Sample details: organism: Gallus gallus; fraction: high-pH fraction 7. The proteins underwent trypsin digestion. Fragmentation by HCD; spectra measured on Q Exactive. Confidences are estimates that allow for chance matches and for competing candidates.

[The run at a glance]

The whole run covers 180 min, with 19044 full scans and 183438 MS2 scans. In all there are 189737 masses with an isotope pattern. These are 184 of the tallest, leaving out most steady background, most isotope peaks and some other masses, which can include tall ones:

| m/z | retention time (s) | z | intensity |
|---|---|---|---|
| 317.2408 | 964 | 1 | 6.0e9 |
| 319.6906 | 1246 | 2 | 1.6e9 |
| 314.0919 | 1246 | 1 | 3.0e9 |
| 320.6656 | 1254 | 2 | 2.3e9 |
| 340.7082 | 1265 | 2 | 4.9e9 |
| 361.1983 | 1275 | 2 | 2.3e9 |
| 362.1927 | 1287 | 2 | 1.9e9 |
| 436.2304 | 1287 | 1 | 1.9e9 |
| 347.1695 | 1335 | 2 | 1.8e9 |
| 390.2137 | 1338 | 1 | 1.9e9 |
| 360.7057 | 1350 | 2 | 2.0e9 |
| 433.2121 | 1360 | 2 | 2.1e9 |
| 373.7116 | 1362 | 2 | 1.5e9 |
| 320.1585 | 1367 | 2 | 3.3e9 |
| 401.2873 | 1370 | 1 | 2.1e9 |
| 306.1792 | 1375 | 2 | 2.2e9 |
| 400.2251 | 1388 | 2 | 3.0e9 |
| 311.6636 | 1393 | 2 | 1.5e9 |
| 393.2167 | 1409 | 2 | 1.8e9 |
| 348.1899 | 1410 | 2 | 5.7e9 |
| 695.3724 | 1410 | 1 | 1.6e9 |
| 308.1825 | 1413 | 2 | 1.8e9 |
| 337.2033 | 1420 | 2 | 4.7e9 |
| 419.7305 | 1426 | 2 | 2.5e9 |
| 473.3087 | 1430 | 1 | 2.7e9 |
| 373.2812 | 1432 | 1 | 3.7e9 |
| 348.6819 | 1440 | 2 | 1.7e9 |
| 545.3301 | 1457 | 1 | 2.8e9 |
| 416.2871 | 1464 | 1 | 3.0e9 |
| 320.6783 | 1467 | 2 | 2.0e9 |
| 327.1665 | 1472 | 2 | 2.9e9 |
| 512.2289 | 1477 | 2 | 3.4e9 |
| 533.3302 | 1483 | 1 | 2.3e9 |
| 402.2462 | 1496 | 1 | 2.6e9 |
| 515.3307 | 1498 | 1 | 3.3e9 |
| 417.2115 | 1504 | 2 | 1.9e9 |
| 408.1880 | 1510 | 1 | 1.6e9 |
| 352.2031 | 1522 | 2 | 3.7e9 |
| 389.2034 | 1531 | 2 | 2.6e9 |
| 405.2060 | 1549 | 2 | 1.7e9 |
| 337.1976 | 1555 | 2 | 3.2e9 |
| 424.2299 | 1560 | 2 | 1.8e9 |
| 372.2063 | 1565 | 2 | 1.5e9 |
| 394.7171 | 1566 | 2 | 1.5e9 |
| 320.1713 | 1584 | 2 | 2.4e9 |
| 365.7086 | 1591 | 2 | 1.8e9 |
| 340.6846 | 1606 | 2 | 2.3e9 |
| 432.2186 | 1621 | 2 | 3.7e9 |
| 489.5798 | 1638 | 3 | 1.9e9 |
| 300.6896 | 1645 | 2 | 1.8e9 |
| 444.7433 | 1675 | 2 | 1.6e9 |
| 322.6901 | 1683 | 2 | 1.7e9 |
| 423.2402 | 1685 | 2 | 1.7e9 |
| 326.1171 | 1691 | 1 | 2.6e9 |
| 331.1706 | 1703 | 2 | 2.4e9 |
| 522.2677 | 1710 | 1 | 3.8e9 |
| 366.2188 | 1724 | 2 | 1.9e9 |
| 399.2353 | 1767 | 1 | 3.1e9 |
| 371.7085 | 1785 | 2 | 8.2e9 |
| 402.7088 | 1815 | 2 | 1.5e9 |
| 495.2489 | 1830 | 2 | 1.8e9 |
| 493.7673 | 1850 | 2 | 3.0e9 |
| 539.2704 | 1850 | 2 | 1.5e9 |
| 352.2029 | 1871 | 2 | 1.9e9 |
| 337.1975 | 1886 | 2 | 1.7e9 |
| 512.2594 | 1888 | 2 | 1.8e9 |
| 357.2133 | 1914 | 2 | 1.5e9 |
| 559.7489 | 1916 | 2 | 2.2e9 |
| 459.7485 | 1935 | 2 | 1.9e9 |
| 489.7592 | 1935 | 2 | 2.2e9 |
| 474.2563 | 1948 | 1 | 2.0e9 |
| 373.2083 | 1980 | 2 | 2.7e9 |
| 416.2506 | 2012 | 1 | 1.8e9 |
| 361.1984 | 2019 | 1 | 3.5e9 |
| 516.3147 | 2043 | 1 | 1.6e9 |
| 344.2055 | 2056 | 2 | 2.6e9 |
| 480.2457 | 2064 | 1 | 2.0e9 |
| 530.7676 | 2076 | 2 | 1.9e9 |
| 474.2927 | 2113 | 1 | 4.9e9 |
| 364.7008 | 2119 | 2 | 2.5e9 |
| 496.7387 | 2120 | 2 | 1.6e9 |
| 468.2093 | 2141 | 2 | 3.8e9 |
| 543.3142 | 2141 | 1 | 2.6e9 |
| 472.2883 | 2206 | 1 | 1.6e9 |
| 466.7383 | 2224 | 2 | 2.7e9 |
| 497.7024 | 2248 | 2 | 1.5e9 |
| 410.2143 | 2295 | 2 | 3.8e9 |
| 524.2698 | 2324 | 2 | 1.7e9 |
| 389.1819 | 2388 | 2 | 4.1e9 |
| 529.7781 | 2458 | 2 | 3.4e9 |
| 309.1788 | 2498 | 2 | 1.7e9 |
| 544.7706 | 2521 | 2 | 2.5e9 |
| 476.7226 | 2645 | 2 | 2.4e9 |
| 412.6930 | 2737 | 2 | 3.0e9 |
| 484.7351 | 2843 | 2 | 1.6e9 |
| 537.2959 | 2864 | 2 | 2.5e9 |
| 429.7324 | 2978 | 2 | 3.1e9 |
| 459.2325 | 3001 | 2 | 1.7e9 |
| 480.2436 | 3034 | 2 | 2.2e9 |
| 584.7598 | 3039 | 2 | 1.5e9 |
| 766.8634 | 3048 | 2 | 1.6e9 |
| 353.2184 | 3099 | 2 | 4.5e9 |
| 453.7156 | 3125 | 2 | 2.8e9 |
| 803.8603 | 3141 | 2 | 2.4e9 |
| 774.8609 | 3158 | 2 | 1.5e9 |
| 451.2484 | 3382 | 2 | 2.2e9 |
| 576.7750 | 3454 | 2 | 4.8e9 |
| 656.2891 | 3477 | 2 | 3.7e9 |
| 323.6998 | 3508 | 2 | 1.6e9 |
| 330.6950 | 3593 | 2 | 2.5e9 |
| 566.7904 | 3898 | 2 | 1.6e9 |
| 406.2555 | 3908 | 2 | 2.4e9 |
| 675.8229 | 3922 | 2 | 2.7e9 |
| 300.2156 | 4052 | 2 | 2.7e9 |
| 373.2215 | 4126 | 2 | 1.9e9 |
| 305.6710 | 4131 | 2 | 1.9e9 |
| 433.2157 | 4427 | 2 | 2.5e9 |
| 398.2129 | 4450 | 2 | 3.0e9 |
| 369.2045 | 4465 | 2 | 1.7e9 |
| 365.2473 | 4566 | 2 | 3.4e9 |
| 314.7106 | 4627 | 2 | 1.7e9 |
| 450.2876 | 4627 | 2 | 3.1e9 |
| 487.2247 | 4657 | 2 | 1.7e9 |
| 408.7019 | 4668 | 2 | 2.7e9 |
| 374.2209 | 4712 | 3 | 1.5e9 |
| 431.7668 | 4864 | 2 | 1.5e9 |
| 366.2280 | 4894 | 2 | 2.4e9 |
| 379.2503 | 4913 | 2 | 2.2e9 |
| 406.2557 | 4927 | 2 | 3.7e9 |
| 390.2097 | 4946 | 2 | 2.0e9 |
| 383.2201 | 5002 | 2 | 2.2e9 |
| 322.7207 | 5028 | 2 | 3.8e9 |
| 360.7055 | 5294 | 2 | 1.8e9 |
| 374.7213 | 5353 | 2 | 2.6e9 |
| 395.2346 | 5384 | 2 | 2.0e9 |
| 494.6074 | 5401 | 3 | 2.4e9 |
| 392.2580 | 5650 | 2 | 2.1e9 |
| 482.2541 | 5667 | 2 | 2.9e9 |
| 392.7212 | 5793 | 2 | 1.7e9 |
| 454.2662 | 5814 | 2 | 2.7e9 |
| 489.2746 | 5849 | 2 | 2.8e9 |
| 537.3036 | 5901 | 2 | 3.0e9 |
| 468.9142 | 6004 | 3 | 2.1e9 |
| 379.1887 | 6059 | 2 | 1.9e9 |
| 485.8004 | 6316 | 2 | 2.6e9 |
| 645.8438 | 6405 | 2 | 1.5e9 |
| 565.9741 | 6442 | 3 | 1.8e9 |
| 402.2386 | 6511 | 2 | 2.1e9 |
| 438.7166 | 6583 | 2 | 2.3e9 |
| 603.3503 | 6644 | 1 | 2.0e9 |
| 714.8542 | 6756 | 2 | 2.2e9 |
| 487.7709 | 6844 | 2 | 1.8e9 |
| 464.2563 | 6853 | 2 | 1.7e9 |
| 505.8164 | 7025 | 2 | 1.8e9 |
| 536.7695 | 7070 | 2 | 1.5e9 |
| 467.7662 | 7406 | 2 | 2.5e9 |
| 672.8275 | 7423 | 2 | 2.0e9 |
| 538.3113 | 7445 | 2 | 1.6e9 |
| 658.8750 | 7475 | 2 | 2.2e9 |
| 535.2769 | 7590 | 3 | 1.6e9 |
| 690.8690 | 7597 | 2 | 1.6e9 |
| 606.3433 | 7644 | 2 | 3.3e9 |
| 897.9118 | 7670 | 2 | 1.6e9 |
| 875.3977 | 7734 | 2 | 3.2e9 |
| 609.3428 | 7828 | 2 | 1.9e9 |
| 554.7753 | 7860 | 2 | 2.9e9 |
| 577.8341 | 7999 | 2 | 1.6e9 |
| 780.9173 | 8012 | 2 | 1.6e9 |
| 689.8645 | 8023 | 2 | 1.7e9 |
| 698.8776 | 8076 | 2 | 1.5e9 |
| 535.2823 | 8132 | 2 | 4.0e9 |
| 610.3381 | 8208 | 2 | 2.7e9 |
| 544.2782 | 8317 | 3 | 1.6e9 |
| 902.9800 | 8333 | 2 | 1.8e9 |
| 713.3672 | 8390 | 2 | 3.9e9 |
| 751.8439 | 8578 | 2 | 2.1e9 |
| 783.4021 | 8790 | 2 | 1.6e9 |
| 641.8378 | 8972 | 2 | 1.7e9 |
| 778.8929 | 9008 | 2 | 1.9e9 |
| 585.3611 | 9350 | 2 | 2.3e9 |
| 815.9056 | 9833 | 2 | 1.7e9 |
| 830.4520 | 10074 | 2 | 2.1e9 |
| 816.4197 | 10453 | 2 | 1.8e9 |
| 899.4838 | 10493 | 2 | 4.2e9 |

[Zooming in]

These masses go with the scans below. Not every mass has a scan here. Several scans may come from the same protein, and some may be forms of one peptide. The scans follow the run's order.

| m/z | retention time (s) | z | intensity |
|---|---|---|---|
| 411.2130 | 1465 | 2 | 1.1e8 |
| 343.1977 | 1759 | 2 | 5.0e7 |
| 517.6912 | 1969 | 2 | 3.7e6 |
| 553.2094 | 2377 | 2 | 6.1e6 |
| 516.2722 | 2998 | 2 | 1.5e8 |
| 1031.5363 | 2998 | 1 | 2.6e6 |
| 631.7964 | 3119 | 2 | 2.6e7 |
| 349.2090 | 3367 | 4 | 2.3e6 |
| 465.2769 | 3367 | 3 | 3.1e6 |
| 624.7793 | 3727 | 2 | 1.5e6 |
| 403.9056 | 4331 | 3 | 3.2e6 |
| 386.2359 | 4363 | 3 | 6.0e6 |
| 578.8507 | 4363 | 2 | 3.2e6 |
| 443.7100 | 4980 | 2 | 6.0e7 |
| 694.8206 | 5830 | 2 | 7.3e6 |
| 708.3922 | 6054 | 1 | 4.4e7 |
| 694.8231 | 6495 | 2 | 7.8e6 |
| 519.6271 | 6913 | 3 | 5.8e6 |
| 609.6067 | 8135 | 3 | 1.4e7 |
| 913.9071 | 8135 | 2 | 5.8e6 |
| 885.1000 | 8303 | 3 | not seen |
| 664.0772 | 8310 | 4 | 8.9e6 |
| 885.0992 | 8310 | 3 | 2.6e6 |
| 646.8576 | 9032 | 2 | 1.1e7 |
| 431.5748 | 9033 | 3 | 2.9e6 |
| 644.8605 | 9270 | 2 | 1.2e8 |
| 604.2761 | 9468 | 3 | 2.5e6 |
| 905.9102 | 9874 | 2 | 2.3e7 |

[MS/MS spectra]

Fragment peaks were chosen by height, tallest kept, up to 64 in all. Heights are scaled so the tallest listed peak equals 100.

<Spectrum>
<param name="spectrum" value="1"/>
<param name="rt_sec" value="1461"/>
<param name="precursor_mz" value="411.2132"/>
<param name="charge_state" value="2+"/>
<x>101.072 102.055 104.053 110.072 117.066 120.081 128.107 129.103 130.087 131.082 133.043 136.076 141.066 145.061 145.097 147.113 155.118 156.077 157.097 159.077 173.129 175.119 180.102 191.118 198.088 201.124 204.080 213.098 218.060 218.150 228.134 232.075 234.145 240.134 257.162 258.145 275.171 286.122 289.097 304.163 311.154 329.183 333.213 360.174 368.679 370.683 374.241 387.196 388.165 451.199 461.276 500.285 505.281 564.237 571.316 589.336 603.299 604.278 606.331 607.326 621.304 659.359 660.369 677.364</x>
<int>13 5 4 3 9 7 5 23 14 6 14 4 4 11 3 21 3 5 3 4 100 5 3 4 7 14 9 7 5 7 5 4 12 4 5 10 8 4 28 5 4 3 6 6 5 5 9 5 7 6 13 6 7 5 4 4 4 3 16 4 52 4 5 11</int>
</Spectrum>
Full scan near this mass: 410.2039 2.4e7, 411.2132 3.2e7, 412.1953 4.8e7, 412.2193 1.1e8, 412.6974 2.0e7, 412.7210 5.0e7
Fragment ions:
129.103 → y1-18
130.087 → y1-17
133.043 → imm. C(cam)
147.113 → y1
173.129 → a2
201.124 → b2
218.060 → internal C[Carbamidomethyl]G
228.134 → internal GAV
234.145 → y2
240.134 → internal AVS-18
258.145 → internal AVS
289.097 → internal C[Carbamidomethyl]GA
311.154 → y6^2+
333.213 → y3
388.165 → internal VC[Carbamidomethyl]GA
461.276 → y5
604.278 → y6-17
621.304 → y6
Assignment: TVC[Carbamidomethyl]GAVSK (confidence 80%) or other (confidence 20%)
From: hexokinase (HK1, A0A8V0ZU96), if the peptide is right

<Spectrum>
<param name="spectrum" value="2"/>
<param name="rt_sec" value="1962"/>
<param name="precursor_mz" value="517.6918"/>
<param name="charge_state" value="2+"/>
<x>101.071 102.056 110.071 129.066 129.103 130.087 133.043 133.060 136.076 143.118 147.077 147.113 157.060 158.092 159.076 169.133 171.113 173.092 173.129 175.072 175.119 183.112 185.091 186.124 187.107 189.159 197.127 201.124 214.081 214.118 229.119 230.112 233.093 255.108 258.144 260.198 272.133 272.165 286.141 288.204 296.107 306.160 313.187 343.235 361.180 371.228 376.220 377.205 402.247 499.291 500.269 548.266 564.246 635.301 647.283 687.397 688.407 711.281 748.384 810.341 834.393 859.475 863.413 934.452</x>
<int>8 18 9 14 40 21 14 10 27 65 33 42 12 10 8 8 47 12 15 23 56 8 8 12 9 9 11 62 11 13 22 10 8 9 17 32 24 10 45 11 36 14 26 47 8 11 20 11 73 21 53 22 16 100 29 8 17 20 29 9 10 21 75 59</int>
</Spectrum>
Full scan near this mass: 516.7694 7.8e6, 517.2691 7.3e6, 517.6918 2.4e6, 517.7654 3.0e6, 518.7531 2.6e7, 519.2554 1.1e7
Fragment ions:
102.056 → imm. E
133.043 → a1
136.076 → imm. Y
158.092 → y1-17
175.119 → y1
296.107 → a2
306.160 → y2
564.246 → y4
647.283 → y5-64
711.281 → y5
810.341 → y6-64
Assignment: C[Carbamidomethyl]YM[Oxidation]EEMR (confidence 75%) or other (confidence 25%)
From: hexokinase (HK1, A0A8V0ZU96) (or a close relative), if the peptide is right

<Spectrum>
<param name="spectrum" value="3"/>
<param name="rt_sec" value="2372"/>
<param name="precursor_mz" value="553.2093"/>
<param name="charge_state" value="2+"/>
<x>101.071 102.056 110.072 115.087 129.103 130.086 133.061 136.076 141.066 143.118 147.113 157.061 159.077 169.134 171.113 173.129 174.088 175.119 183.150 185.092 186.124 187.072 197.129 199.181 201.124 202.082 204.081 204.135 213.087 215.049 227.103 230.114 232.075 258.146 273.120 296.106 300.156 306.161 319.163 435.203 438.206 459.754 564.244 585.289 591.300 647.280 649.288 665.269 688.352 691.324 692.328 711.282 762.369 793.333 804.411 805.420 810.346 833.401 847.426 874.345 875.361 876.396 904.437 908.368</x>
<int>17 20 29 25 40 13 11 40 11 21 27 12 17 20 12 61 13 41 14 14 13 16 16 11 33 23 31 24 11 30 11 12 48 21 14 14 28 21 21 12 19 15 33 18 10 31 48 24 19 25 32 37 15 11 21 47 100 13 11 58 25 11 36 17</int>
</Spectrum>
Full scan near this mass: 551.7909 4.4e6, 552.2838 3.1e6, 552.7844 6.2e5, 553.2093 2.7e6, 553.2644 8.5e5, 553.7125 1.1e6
Fragment ions:
102.056 → imm. E
136.076 → imm. Y
175.119 → y1
204.081 → a2
232.075 → b2
306.161 → y2
435.203 → y3
564.244 → y4
647.280 → y5-64
711.282 → y5
810.346 → y6-64
874.345 → y6
Assignment: AC[Carbamidomethyl]YM[Oxidation]EEMR (confidence 99%)
From: hexokinase (HK1, A0A8V0ZU96)

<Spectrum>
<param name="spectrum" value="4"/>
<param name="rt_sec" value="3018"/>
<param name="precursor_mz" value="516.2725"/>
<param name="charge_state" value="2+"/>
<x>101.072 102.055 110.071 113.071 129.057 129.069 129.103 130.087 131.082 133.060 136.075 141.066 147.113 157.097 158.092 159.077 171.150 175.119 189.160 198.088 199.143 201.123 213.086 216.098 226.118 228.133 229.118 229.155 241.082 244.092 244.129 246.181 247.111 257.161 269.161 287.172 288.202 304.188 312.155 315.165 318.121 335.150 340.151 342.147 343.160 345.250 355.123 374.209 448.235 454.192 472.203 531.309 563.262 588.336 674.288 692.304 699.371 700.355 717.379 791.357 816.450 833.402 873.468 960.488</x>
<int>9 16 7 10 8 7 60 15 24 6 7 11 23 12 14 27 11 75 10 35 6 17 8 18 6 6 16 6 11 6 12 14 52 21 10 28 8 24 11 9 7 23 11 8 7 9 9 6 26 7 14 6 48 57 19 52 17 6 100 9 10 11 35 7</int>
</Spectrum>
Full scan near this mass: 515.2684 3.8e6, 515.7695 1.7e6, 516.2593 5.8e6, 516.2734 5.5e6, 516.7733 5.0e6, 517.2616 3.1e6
Fragment ions:
102.055 → imm. E
129.103 → y1-18
130.087 → y1-17
131.082 → a2
141.066 → b2-18
147.113 → y1
159.077 → b2
198.088 → b3-18
216.098 → b3
226.118 → internal SGV-18
229.155 → y2-17
244.092 → internal GAD
244.129 → internal SGV
246.181 → y2
287.172 → a4
315.165 → b4
343.160 → internal GVEG
345.250 → y3
531.309 → y5
588.336 → y6
699.371 → y7-18
700.355 → y7-17
717.379 → y7
816.450 → y8
873.468 → y9
Assignment: ASGVEGADVVK (confidence 99%)
From: hexokinase (HK1, A0A8V0ZU96)

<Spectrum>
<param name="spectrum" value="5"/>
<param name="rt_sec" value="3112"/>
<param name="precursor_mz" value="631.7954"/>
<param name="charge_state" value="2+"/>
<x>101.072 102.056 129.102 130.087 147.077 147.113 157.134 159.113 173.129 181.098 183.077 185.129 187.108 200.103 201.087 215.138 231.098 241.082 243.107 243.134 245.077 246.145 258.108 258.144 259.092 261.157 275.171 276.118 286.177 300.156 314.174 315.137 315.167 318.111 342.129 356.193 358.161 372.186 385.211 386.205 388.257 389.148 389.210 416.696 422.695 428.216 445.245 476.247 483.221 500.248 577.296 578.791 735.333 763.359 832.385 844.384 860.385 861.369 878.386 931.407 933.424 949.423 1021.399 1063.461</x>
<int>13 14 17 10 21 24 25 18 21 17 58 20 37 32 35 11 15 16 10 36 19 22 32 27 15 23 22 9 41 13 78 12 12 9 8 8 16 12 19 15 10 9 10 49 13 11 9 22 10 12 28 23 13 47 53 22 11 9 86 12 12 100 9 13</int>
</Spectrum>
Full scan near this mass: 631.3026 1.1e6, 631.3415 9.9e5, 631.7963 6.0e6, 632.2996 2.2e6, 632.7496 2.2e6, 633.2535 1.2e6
Fragment ions:
101.072 → imm. Q
102.056 → a1
129.102 → y1-18
130.087 → y1-17
147.113 → y1
157.134 → internal AL-28
183.077 → b2-18
185.129 → internal AL
201.087 → b2
231.098 → internal ET
243.107 → internal QN
261.157 → y2
286.177 → a3
300.156 → internal LAD
314.174 → b3
372.186 → y3-17
385.211 → b4
476.247 → y4
577.296 → y5
763.359 → y7
878.386 → y8
931.407 → y9-18
949.423 → y9
Assignment: [Acetyl]-SALADGETSQNK (confidence 99%)
From: HAUS augmin like complex subunit 8 (HAUS8, A0A8V1AAX4)

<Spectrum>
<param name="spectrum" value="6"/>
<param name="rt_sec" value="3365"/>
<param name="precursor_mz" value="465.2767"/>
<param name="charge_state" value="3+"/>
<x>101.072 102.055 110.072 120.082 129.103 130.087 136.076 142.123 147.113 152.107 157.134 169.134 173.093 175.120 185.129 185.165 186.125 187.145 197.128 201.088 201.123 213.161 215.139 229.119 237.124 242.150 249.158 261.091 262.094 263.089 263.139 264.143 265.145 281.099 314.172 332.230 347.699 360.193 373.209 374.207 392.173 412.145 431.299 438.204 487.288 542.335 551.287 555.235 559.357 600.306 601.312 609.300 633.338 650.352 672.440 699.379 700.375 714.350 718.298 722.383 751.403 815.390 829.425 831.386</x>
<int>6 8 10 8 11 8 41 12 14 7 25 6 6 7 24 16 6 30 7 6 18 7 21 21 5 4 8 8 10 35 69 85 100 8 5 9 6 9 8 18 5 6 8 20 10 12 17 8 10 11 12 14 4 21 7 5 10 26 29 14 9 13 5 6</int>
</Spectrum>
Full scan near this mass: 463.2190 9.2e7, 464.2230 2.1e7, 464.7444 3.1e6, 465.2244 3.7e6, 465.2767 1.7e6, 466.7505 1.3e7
Fragment ions:
101.072 → imm. Q
102.055 → imm. E
110.072 → imm. H
129.103 → y1-18
130.087 → y1-17
147.113 → y1
187.145 → a2
197.128 → b2-18
215.139 → b2
332.230 → y2
431.299 → y3
542.335 → y4-17
559.357 → y4
609.300 → b5
672.440 → y5
722.383 → b6
Assignment: LTHEQLLQVK[Carbamidomethyl]K (confidence 90%)
From: hexokinase (HK1, A0A8V0ZU96)

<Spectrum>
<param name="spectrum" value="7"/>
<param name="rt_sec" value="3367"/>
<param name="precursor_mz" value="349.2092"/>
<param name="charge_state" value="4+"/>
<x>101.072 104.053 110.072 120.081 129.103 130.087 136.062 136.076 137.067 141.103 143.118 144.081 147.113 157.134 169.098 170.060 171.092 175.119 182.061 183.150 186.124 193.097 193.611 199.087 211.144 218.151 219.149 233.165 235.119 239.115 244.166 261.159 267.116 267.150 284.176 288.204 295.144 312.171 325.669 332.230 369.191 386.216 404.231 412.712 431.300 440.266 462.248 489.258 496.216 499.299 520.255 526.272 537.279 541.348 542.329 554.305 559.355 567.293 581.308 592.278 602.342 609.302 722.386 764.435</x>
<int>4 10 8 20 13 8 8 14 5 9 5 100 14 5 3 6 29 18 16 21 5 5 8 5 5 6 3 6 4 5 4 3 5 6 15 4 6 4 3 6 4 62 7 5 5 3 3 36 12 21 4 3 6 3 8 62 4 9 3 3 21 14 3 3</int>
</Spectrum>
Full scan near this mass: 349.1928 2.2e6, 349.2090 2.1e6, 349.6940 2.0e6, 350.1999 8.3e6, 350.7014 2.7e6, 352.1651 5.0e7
Fragment ions:
101.072 → imm. Q
110.072 → imm. H
129.103 → y1-18
130.087 → y1-17
147.113 → y1
332.230 → y2
431.300 → y3
541.348 → y4-18
542.329 → y4-17
559.355 → y4
581.308 → a5
592.278 → b5-17
609.302 → b5
722.386 → b6
Assignment: LTHEQLLQVK[Carbamidomethyl]K (confidence 40%) or other (confidence 60%)
From: hexokinase (HK1, A0A8V0ZU96), if the peptide is right

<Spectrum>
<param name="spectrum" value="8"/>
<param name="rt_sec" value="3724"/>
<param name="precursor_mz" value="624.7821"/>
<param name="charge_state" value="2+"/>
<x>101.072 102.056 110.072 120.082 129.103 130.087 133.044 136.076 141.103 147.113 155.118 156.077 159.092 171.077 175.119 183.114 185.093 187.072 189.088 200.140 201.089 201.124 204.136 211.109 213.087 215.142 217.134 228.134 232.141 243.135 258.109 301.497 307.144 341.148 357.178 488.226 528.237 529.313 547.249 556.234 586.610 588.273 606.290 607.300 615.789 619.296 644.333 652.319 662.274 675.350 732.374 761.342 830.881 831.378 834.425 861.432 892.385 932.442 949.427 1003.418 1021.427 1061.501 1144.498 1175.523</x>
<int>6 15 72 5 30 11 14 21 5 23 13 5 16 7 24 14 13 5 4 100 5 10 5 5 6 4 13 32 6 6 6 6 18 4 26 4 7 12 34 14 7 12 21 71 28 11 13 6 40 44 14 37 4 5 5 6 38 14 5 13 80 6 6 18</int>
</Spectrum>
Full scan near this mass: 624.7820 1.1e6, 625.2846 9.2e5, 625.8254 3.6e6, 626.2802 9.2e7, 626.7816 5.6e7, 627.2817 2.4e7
Fragment ions:
102.056 → imm. E
175.119 → y1
200.140 → a2
211.109 → b2-17
228.134 → b2
232.141 → y2
357.178 → b3
547.249 → y5
662.274 → y6
761.342 → y7
892.385 → y8
1003.418 → y9-18
1021.427 → y9
Assignment: NIEMVDGEQ[Deamidated]GR (confidence 95%)
From: hexokinase (HK1, A0A8V0ZU96)

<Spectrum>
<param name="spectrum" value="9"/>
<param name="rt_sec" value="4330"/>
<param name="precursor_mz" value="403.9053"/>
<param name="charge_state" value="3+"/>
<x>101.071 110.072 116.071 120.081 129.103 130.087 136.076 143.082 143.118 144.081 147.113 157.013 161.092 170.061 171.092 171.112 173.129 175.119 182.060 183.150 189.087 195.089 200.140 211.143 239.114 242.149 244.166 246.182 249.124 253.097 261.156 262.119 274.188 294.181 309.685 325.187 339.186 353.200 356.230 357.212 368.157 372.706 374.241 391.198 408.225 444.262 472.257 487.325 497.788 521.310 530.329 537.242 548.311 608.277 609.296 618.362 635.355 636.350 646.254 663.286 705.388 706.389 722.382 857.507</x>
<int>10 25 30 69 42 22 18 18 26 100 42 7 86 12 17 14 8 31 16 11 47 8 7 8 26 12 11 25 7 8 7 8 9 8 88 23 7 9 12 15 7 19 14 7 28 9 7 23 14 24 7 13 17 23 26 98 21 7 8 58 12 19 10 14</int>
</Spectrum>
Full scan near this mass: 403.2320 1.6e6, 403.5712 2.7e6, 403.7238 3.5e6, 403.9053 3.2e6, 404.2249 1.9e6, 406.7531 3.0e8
Fragment ions:
101.071 → imm. Q
110.072 → imm. H
129.103 → y1-18
130.087 → y1-17
147.113 → y1
244.166 → y4^2+
246.182 → y2
356.230 → y3-18
357.212 → y3-17
374.241 → y3
487.325 → y4
497.788 → y8^2+
548.311 → y9^2+
609.296 → b5
722.382 → b6
857.507 → y7
Assignment: LTHEQLLQVK selected as M+1 (confidence 99%)
From: hexokinase (HK1, A0A8V0ZU96)

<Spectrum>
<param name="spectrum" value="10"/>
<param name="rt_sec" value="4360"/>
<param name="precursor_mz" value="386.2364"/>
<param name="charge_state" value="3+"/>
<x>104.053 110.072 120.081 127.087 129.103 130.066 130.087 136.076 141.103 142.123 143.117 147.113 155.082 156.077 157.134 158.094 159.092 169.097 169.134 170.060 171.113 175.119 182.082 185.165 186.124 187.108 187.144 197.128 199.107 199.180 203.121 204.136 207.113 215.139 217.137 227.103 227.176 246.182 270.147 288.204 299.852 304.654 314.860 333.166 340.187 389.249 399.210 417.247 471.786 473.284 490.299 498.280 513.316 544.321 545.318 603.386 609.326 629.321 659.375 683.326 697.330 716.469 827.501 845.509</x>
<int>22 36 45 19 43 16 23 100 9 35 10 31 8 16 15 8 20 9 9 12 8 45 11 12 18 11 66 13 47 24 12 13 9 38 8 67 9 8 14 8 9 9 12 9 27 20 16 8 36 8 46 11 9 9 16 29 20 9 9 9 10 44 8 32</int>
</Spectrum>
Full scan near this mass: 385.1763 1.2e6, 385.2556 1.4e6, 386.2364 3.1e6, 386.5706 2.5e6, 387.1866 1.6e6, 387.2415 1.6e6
Fragment ions:
129.103 → y1-18
130.087 → y1-17
147.113 → y1
186.124 → y2-18
187.108 → y2-17
187.144 → a2
197.128 → b2-18
204.136 → y2
215.139 → b2
314.860 → y8^3+
340.187 → internal PEL
389.249 → y3
471.786 → y8^2+
490.299 → y4
603.386 → y5
716.469 → y6
827.501 → y7-18
845.509 → y7
Assignment: ITPELLTK[Carbamidomethyl]GK (confidence 90%)
From: hexokinase (HK1, A0A8V0ZU96)

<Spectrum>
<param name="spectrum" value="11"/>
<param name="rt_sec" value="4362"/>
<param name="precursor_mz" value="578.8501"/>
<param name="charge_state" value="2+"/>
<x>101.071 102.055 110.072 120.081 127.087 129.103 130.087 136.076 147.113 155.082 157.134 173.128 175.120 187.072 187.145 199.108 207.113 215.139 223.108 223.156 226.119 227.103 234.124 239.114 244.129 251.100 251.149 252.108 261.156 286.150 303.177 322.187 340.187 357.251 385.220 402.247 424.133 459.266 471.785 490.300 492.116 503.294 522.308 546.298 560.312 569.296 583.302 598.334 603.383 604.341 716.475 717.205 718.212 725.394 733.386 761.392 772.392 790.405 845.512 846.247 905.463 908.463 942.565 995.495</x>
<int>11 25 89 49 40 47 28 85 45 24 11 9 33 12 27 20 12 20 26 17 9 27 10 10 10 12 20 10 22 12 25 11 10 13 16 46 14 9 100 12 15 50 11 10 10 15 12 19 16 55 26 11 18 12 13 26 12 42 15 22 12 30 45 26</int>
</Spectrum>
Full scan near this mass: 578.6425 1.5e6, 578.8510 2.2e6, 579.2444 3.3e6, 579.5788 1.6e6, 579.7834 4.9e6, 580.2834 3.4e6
The same neutral mass and time as scan 10, whose b2, y4, y5, y6, y7 and y8^2+ recur. So it is probably the same peptide, although on its own this scan gives no match.
Fragment ions: -
Assignment: no reliable match

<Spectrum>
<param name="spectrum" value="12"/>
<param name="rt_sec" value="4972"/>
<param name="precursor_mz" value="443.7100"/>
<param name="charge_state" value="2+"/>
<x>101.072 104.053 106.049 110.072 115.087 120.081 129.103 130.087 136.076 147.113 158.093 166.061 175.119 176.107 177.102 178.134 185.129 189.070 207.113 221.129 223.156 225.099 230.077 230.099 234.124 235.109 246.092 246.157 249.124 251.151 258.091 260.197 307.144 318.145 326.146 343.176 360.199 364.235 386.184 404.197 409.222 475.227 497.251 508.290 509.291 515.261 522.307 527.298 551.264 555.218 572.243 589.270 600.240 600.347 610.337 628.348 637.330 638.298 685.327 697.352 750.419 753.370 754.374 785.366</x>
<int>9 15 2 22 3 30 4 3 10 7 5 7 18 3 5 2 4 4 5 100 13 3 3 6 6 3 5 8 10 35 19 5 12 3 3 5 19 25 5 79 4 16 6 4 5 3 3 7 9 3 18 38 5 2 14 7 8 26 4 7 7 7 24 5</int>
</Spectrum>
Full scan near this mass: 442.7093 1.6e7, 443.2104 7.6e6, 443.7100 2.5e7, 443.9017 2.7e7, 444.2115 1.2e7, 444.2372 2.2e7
Fragment ions:
120.081 → imm. F
129.103 → y1-18
130.087 → y1-17
147.113 → y1
221.129 → a2
249.124 → b2
307.144 → y2
318.145 → b3-18
386.184 → y3-18
404.197 → y3
551.264 → y4
638.298 → y5
785.366 → y6
Assignment: TFSFPC[Carbamidomethyl]K (confidence 99%)
From: hexokinase (HK1, A0A8V0ZU96) (or a close relative)

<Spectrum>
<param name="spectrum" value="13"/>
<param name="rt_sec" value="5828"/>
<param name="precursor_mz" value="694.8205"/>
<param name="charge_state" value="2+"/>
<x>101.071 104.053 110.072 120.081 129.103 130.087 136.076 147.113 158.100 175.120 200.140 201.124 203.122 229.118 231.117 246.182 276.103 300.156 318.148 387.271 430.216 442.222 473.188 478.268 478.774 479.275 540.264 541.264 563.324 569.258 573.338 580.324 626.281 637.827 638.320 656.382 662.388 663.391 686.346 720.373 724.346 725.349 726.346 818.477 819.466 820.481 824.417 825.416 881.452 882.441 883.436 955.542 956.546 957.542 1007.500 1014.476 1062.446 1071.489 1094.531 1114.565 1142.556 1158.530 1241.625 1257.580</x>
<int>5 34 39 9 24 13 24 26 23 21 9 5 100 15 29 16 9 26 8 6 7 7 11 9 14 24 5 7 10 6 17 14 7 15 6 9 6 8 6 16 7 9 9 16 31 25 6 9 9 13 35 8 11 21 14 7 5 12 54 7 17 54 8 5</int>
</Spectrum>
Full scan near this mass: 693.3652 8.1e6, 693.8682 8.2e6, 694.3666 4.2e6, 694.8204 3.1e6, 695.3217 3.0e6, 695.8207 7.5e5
Fragment ions:
104.053 → imm. M
136.076 → imm. Y
175.120 → y1
203.122 → a2
231.117 → b2
276.103 → internal SGM
318.148 → b3
387.271 → y3
442.222 → y7^2+
573.338 → y5
720.373 → y6
883.436 → y7
1007.500 → y9-64
1014.476 → y8
1071.489 → y9
1094.531 → y10-64
1158.530 → y10
Assignment: MVSGMYM[Oxidation]GELVR (confidence 99%)
From: hexokinase (HK1, A0A8V0ZU96)
Probably co-isolated: IDAMHGVVGPYVK (2+, m/z 693.37): y1 147.113, b2 229.118, y2 246.182, b3 300.156, y5 563.324, y6 662.388, b7 724.346, y8 818.477, y9 955.542

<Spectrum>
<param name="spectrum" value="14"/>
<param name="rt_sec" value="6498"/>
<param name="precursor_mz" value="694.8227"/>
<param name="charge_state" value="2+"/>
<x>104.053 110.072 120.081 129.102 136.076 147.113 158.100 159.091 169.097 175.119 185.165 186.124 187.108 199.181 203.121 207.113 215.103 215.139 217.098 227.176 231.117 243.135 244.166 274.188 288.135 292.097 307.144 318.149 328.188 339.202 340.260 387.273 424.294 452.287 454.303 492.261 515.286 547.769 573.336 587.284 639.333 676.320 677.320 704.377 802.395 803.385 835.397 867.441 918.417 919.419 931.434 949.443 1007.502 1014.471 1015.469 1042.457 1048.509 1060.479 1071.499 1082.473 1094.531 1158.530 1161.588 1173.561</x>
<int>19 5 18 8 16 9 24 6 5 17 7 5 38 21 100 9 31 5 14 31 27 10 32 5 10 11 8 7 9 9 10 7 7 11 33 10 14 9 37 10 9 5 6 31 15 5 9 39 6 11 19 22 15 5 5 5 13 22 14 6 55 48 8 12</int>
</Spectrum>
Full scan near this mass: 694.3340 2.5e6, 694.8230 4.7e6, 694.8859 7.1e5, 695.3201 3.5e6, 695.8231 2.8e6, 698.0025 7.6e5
Same precursor as scan 13, but 11 min later. A modification may sit on another residue here, which would move the fragments between the two sites. The peaks in common include that scan's b2, b3, y1, y3, y5, y8, y9 and y10.
Fragment ions:
104.053 → imm. M
136.076 → imm. Y
175.119 → y1
203.121 → a2
231.117 → b2
274.188 → y2
292.097 → internal SGM[Oxidation]
318.149 → b3
387.273 → y3
573.336 → y5
704.377 → y6
867.441 → y7
1007.502 → y9-64
1014.471 → y8
1015.469 → y8 M+1
1071.499 → y9
1094.531 → y10-64
1158.530 → y10
Assignment: MVSGM[Oxidation]YMGELVR (confidence 99%)
From: hexokinase (HK1, A0A8V0ZU96)

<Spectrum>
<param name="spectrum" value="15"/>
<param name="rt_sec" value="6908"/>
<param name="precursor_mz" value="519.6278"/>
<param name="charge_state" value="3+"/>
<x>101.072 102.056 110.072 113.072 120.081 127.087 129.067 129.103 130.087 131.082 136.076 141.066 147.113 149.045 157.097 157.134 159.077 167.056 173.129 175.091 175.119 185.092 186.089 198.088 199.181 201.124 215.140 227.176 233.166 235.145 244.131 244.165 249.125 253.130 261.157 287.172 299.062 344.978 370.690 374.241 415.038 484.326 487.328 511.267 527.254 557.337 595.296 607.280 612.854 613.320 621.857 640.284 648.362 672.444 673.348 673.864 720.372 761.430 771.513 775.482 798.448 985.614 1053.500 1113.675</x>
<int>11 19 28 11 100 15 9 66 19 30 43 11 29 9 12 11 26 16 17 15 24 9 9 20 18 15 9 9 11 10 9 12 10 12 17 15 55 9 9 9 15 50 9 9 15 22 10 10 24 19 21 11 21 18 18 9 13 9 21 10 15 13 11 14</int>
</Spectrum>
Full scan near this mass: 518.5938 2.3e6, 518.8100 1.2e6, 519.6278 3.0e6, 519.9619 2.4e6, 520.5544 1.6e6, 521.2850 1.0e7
Relative to scan 4, the neutral mass is about 525.33 Da heavier. The peaks in common include that scan's b2 and y1. Shifted by that mass: that scan's y2 to 771.513 (y6 here), y6 to 1113.675 (y10 here).
Fragment ions:
102.056 → imm. E
129.103 → y1-18
130.087 → y1-17
131.082 → y2^2+
141.066 → b2-18
147.113 → y1
159.077 → b2
198.088 → b3-18
244.131 → y2-17
244.165 → y4^2+
261.157 → y2
374.241 → y3
487.328 → y4
557.337 → y10^2+
612.854 → y11-18^2+
621.857 → y11^2+
672.444 → y5
771.513 → y6
985.614 → y8
1113.675 → y10
Assignment: ASGVEGADVVK[Carbamidomethyl]LLNK (confidence 90%)
From: hexokinase (HK1, A0A8V0ZU96)

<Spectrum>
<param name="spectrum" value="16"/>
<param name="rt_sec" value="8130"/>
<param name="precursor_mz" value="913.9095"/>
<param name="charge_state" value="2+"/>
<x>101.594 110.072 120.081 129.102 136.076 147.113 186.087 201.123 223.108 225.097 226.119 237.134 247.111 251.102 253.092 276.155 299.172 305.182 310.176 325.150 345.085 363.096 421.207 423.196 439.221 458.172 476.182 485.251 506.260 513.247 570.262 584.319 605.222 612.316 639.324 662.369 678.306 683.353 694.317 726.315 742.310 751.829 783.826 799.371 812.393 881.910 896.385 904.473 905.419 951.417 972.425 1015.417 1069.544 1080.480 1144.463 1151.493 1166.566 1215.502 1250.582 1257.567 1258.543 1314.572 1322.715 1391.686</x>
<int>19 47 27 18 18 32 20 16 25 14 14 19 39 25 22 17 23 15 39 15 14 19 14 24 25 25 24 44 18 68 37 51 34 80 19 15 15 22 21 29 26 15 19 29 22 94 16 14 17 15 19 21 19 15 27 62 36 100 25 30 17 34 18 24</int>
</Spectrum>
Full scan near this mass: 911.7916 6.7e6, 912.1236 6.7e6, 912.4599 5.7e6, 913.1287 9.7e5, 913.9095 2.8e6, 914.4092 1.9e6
Fragment ions:
110.072 → imm. H
120.081 → imm. F
129.102 → y1-18
147.113 → y1
276.155 → y2
423.196 → y3
485.251 → a4
506.260 → y4-64
513.247 → b4
570.262 → y4
584.319 → a5
612.316 → b5
678.306 → y6-64
683.353 → b6
694.317 → y12-64^2+
726.315 → y12^2+
742.310 → y6
751.829 → y13-64^2+
783.826 → y13^2+
812.393 → b7
881.910 → p-64^2+
972.425 → b8
1015.417 → y8
1144.463 → y9
1215.502 → y10
1250.582 → y11-64
1257.567 → b11
1314.572 → y11
Assignment: LFDHVAEC[Carbamidomethyl]LGDFM[Oxidation]EK (confidence 99%)
From: hexokinase (HK1, A0A8V0ZU96)

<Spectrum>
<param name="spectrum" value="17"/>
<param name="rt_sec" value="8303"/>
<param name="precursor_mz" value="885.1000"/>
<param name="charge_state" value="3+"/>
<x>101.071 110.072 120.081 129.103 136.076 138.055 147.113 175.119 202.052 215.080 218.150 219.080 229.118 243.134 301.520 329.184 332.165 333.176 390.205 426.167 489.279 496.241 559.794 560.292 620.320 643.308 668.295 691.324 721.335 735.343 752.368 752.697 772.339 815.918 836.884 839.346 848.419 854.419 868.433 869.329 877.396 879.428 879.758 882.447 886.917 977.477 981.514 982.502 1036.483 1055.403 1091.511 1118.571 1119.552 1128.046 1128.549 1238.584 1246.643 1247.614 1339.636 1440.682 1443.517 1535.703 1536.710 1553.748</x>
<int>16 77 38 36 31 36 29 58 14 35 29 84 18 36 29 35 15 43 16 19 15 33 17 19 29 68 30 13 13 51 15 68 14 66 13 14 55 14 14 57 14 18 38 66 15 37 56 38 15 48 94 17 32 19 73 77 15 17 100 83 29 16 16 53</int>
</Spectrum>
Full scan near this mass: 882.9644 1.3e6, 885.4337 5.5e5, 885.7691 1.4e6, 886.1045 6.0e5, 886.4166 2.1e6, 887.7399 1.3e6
Fragment ions:
101.071 → imm. Q
110.072 → imm. H
120.081 → imm. F
175.119 → y1
559.794 → y9^2+
560.292 → y9^2+ M+1
836.884 → b15^2+
879.428 → p-17^3+
879.758 → p-17^3+ M+1
882.447 → y7
981.514 → y8
1118.571 → y9
1128.046 → y19^2+
1246.643 → y10
1535.703 → b14
1536.710 → b14 M+1
Assignment: LGVEPSHEDC[Carbamidomethyl]IAVQHVC[Carbamidomethyl]TIVSFR (confidence 90%)
From: hexokinase (HK1, A0A8V0ZU96)

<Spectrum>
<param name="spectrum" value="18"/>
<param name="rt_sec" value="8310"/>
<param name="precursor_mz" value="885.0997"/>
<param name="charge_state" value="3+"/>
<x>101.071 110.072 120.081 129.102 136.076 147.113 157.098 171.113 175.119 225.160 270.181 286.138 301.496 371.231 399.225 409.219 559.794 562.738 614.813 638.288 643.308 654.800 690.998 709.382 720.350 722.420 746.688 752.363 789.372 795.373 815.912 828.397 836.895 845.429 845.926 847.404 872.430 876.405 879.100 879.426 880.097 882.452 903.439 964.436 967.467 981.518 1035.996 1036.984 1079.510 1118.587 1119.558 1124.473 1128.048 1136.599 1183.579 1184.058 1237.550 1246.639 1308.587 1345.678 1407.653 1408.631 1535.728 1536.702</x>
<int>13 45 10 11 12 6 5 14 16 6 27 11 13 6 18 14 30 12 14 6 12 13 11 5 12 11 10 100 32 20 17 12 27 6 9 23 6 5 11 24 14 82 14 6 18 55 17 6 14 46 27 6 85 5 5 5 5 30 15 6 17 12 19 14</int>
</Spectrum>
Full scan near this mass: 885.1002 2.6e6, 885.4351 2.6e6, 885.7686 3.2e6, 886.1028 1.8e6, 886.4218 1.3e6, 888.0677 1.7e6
The same precursor as scan 17 and at about the same time. The peaks in common include that scan's b15^2+, y1, y7, y8, y9, y9^2+, y10 and y19^2+.
Fragment ions:
101.071 → imm. Q
110.072 → imm. H
120.081 → imm. F
129.102 → internal GV-28
157.098 → internal GV
171.113 → b2
175.119 → y1
270.181 → b3
286.138 → internal GVE
371.231 → a4
399.225 → b4
409.219 → y3
559.794 → y9^2+
562.738 → b10^2+
614.813 → y10-18^2+
654.800 → b12^2+
722.420 → y6
795.373 → y20^3+
828.397 → y21^3+
836.895 → b15^2+
845.429 → y14^2+
845.926 → y14^2+ M+1
847.404 → y22^3+
879.100 → p-18^3+
879.426 → p-17^3+
882.452 → y7
964.436 → b9
967.467 → y16^2+
981.518 → y8
1035.996 → y17^2+
1079.510 → y18^2+
1118.587 → y9
1124.473 → b10
1128.048 → y19^2+
1184.058 → y20-17^2+
1237.550 → b11
1246.639 → y10
1308.587 → b12
1407.653 → b13
1535.728 → b14
Assignment: LGVEPSHEDC[Carbamidomethyl]IAVQHVC[Carbamidomethyl]TIVSFR (confidence 99%)
From: hexokinase (HK1, A0A8V0ZU96)

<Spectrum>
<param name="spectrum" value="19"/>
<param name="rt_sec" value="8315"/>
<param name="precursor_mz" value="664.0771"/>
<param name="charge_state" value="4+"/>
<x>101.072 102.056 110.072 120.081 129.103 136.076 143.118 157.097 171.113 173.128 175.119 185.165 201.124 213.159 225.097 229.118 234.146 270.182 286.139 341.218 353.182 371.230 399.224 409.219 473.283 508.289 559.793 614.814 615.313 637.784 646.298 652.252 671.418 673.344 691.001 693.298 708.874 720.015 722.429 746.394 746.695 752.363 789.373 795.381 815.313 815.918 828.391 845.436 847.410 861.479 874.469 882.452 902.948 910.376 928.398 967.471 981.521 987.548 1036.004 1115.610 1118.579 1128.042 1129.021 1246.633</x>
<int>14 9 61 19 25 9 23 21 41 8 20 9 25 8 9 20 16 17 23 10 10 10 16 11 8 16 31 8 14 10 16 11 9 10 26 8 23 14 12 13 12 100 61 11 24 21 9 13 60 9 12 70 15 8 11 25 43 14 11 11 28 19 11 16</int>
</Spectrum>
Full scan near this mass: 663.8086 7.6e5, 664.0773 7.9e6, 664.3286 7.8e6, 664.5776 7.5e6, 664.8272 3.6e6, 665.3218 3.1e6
The same neutral mass as scan 17, at another charge and at about the same time. Recurring here: scan 17's y1, y7, y8, y9, y9^2+, y10 and y19^2+.
Fragment ions:
101.072 → imm. Q
102.056 → imm. E
110.072 → imm. H
120.081 → imm. F
129.103 → internal GV-28
143.118 → a2
157.097 → internal GV
171.113 → b2
175.119 → y1
185.165 → internal IV-28
201.124 → internal VE-28
213.159 → internal IV
225.097 → internal SH
229.118 → internal VE
270.182 → b3
286.139 → internal GVE
371.230 → a4
399.224 → b4
409.219 → y3
508.289 → y4
559.793 → y9^2+
614.814 → y10-18^2+
615.313 → y10-17^2+
691.001 → y17^3+
708.874 → y12^2+
720.015 → y18^3+
722.429 → y6
752.363 → y19^3+
795.381 → y20^3+
828.391 → y21^3+
845.436 → y14^2+
847.410 → y22^3+
882.452 → y7
902.948 → y15^2+
967.471 → y16^2+
981.521 → y8
1036.004 → y17^2+
1118.579 → y9
1128.042 → y19^2+
1246.633 → y10
Assignment: LGVEPSHEDC[Carbamidomethyl]IAVQHVC[Carbamidomethyl]TIVSFR (confidence 99%)
From: hexokinase (HK1, A0A8V0ZU96)

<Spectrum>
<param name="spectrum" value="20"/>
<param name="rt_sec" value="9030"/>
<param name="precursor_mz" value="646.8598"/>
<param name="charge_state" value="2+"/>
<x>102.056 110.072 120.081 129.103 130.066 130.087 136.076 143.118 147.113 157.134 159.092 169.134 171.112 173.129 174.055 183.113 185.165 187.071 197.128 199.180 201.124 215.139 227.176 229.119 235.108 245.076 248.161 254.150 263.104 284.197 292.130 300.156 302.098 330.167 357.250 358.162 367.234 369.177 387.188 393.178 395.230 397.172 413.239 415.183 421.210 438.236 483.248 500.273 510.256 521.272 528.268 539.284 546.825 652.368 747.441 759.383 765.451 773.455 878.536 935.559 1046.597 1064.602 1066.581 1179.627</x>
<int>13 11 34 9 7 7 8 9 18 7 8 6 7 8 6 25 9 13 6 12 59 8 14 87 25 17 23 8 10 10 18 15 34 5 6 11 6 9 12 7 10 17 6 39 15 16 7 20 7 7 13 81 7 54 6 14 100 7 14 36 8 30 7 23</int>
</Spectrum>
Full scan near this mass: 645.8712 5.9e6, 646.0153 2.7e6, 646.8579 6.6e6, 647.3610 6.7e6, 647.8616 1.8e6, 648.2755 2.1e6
Fragment ions:
102.056 → imm. E
129.103 → y1-18
130.087 → y1-17
143.118 → internal GI-28
147.113 → y1
159.092 → imm. W
171.112 → internal GI
187.071 → internal EG
197.128 → internal IT-18
199.180 → internal IL-28
201.124 → a2
215.139 → internal IT
227.176 → internal IL
229.119 → b2
245.076 → internal DE
248.161 → y2
284.197 → internal GIL
292.130 → internal TW[Trp->Kynurenin]
300.156 → internal EGI
302.098 → internal DEG
330.167 → a3
358.162 → b3
387.188 → a4
393.178 → internal TW[Trp->Kynurenin]T
397.172 → b4-18
413.239 → internal EGIL
415.183 → b4
421.210 → y3-17
438.236 → y3
500.273 → a5
510.256 → b5-18
521.272 → y4-18
528.268 → b5
539.284 → y4
652.368 → y5
747.441 → y6-18
765.451 → y6
878.536 → y7
935.559 → y8
1046.597 → y9-18
1064.602 → y9
1179.627 → y10
Assignment: LDEGILITW[Trp->Kynurenin]TK (confidence 90%)
From: hexokinase (HK1, A0A8V0ZU96)

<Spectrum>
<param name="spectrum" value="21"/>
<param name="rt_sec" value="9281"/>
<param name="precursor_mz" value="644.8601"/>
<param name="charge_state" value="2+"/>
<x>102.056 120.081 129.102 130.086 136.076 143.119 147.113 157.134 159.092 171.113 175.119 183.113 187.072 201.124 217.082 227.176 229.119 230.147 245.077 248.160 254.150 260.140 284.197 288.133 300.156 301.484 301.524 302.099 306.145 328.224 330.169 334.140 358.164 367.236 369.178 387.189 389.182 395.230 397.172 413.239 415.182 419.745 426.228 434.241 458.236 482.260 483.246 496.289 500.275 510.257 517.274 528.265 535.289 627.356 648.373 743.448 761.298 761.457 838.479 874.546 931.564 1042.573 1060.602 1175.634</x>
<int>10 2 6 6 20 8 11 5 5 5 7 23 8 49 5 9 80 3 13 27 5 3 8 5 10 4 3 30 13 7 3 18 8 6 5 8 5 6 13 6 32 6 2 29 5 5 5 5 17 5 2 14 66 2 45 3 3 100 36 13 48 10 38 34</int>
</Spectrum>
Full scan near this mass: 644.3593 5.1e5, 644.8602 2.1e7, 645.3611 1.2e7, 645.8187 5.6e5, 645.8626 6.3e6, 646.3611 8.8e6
Compared with scan 20, this peptide measures about 4.00 Da lighter. Recurring here: that scan's b2, b3, b4, b5, y1 and y2. Moved by the same mass: scan 20's y3 to 434.241, y4 to 535.289, y5 to 648.373, y6 to 761.457, y7 to 874.546.
Fragment ions:
102.056 → imm. E
129.102 → y1-18
130.086 → y1-17
143.119 → internal GI-28
147.113 → y1
159.092 → imm. W
171.113 → internal GI
187.072 → internal EG
201.124 → a2
217.082 → internal DE-28
227.176 → internal IL
229.119 → b2
230.147 → y2-18
245.077 → internal DE
248.160 → y2
260.140 → internal TW-28
284.197 → internal GIL
288.133 → internal TW
300.156 → internal EGI
302.099 → internal DEG
328.224 → internal LIT
330.169 → a3
358.164 → b3
387.189 → a4
389.182 → internal TWT
397.172 → b4-18
413.239 → internal EGIL
415.182 → b4
434.241 → y3
500.275 → a5
510.257 → b5-18
517.274 → y4-18
528.265 → b5
535.289 → y4
648.373 → y5
743.448 → y6-18
761.457 → y6
874.546 → y7
931.564 → y8
1060.602 → y9
1175.634 → y10
Assignment: LDEGILITWTK (confidence 99%)
From: hexokinase (HK1, A0A8V0ZU96)

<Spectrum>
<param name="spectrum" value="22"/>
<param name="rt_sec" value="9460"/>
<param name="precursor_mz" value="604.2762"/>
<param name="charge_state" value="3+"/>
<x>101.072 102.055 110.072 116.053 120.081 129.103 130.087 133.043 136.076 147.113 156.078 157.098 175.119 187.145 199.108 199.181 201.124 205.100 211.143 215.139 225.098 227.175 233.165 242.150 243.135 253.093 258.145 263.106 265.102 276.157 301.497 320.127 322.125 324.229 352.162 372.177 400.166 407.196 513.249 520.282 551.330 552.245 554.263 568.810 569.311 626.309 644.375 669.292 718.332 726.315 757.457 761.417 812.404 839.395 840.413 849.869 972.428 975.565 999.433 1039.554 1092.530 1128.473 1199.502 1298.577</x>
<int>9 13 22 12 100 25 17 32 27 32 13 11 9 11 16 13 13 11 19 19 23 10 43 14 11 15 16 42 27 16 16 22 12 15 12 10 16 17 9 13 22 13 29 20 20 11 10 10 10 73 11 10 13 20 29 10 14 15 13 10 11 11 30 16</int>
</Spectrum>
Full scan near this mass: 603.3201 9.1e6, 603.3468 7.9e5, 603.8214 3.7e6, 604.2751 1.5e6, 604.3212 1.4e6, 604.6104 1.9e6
Compared with scan 16, the neutral mass is about 16.00 Da lighter. Shared peaks include that scan's b4, b7, b8, y1 and y2. Moved by the same mass: scan 16's y3 to 407.196, y4 to 554.263, y6 to 726.315, y8 to 999.433, y9 to 1128.473.
Fragment ions:
102.055 → imm. E
110.072 → imm. H
120.081 → imm. F
129.103 → y1-18
130.087 → y1-17
133.043 → imm. C(cam)
147.113 → y1
225.098 → internal DH-28
233.165 → a2
253.093 → internal DH
258.145 → y2-18
276.157 → y2
320.127 → internal GDF
352.162 → internal DHV
407.196 → y3
513.249 → b4
554.263 → y4
669.292 → y5
718.332 → y12^2+
726.315 → y6
812.404 → b7
839.395 → y7
972.428 → b8
999.433 → y8
1128.473 → y9
1199.502 → y10
1298.577 → y11
Assignment: LFDHVAEC[Carbamidomethyl]LGDFMEK (confidence 99%)
From: hexokinase (HK1, A0A8V0ZU96)

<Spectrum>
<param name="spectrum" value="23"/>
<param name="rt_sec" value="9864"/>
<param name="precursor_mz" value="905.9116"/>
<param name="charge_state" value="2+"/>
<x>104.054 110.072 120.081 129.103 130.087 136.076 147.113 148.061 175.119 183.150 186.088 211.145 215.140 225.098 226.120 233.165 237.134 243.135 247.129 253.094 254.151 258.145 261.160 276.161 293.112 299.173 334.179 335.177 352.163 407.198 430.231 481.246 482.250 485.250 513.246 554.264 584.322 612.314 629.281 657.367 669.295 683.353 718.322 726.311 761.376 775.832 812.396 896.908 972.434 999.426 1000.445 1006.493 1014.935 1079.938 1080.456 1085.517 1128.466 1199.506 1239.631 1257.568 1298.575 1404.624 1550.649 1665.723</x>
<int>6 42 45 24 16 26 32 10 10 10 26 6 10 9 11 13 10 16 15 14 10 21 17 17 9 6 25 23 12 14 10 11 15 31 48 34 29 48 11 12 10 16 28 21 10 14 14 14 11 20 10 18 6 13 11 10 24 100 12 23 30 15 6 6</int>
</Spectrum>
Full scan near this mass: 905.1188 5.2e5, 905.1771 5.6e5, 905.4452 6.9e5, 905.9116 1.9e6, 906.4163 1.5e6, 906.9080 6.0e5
Same neutral mass as scan 22, at another charge, but 7 min later. Recurring here: that scan's y4, y5, y6, y8, y9, y10, y11 and y12^2+.
Fragment ions:
104.054 → imm. M
110.072 → imm. H
120.081 → imm. F
129.103 → y1-18
130.087 → y1-17
147.113 → y1
225.098 → internal DH-28
233.165 → a2
237.134 → internal HV
253.094 → internal DH
258.145 → y2-18
261.160 → b2
276.161 → y2
352.163 → internal DHV
407.198 → y3
485.250 → a4
513.246 → b4
554.264 → y4
584.322 → a5
612.314 → b5
629.281 → b11^2+
669.295 → y5
683.353 → b6
718.322 → y12^2+
726.311 → y6
775.832 → y13^2+
812.396 → b7
896.908 → p-18^2+
972.434 → b8
999.426 → y8
1085.517 → b9
1128.466 → y9
1199.506 → y10
1257.568 → b11
1298.575 → y11
1404.624 → b12
1550.649 → y13
Assignment: LFDHVAEC[Carbamidomethyl]LGDFMEK (confidence 99%)
From: hexokinase (HK1, A0A8V0ZU96)

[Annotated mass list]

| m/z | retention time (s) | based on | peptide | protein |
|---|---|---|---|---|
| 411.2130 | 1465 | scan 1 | TVC[Carbamidomethyl]GAVSK (uncertain) | HK1, if the peptide is right |
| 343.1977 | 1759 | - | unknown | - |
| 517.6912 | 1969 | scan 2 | C[Carbamidomethyl]YM[Oxidation]EEMR (uncertain) | HK1 (or a close relative), if the peptide is right |
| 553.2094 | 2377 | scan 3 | AC[Carbamidomethyl]YM[Oxidation]EEMR | HK1 |
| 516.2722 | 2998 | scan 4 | ASGVEGADVVK | HK1 |
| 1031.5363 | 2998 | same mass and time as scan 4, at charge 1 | ASGVEGADVVK | HK1 |
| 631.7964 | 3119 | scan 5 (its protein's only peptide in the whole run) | [Acetyl]-SALADGETSQNK | HAUS8 (rests on one peptide) |
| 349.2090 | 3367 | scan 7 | LTHEQLLQVK[Carbamidomethyl]K (only a guess) | HK1, if the peptide is right |
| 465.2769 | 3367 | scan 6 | LTHEQLLQVK[Carbamidomethyl]K | HK1 |
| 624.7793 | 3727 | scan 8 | NIEMVDGEQ[Deamidated]GR | HK1 |
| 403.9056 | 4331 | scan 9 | LTHEQLLQVK selected as M+1 | HK1 |
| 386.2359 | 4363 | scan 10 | ITPELLTK[Carbamidomethyl]GK | HK1 |
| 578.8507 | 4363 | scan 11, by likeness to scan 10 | ITPELLTK[Carbamidomethyl]GK | HK1 |
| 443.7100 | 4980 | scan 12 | TFSFPC[Carbamidomethyl]K | HK1 (or a close relative) |
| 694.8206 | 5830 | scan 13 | MVSGMYM[Oxidation]GELVR | HK1 |
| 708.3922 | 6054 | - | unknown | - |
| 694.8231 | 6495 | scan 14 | MVSGM[Oxidation]YMGELVR | HK1 |
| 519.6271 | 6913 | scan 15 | ASGVEGADVVK[Carbamidomethyl]LLNK | HK1 |
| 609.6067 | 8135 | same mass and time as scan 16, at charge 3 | LFDHVAEC[Carbamidomethyl]LGDFM[Oxidation]EK | HK1 |
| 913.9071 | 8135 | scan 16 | LFDHVAEC[Carbamidomethyl]LGDFM[Oxidation]EK | HK1 |
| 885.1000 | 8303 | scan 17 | LGVEPSHEDC[Carbamidomethyl]IAVQHVC[Carbamidomethyl]TIVSFR | HK1 |
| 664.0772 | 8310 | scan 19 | LGVEPSHEDC[Carbamidomethyl]IAVQHVC[Carbamidomethyl]TIVSFR | HK1 |
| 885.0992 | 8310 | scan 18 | LGVEPSHEDC[Carbamidomethyl]IAVQHVC[Carbamidomethyl]TIVSFR | HK1 |
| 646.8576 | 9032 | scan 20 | LDEGILITW[Trp->Kynurenin]TK | HK1 |
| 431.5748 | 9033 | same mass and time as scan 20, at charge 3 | LDEGILITW[Trp->Kynurenin]TK | HK1 |
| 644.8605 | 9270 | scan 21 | LDEGILITWTK | HK1 |
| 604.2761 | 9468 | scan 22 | LFDHVAEC[Carbamidomethyl]LGDFMEK | HK1 |
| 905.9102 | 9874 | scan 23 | LFDHVAEC[Carbamidomethyl]LGDFMEK | HK1 |

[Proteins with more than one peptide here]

- Scans 3, 4, 6, 8, 9, 10, 12, 13, 14, 15, 16, 17, 18, 19, 20, 21, 22 and 23: 12 peptides of hexokinase (HK1, A0A8V0ZU96). These scans cover residues 135-149, 172-182, 186-200, 245-252, 305-316, 333-342, 368-390, 488-498, 610-616 and 701-711 of its 926 residues. 1 of the peptides could also come from a close relative. Scans 1, 2 and 7 may belong here too.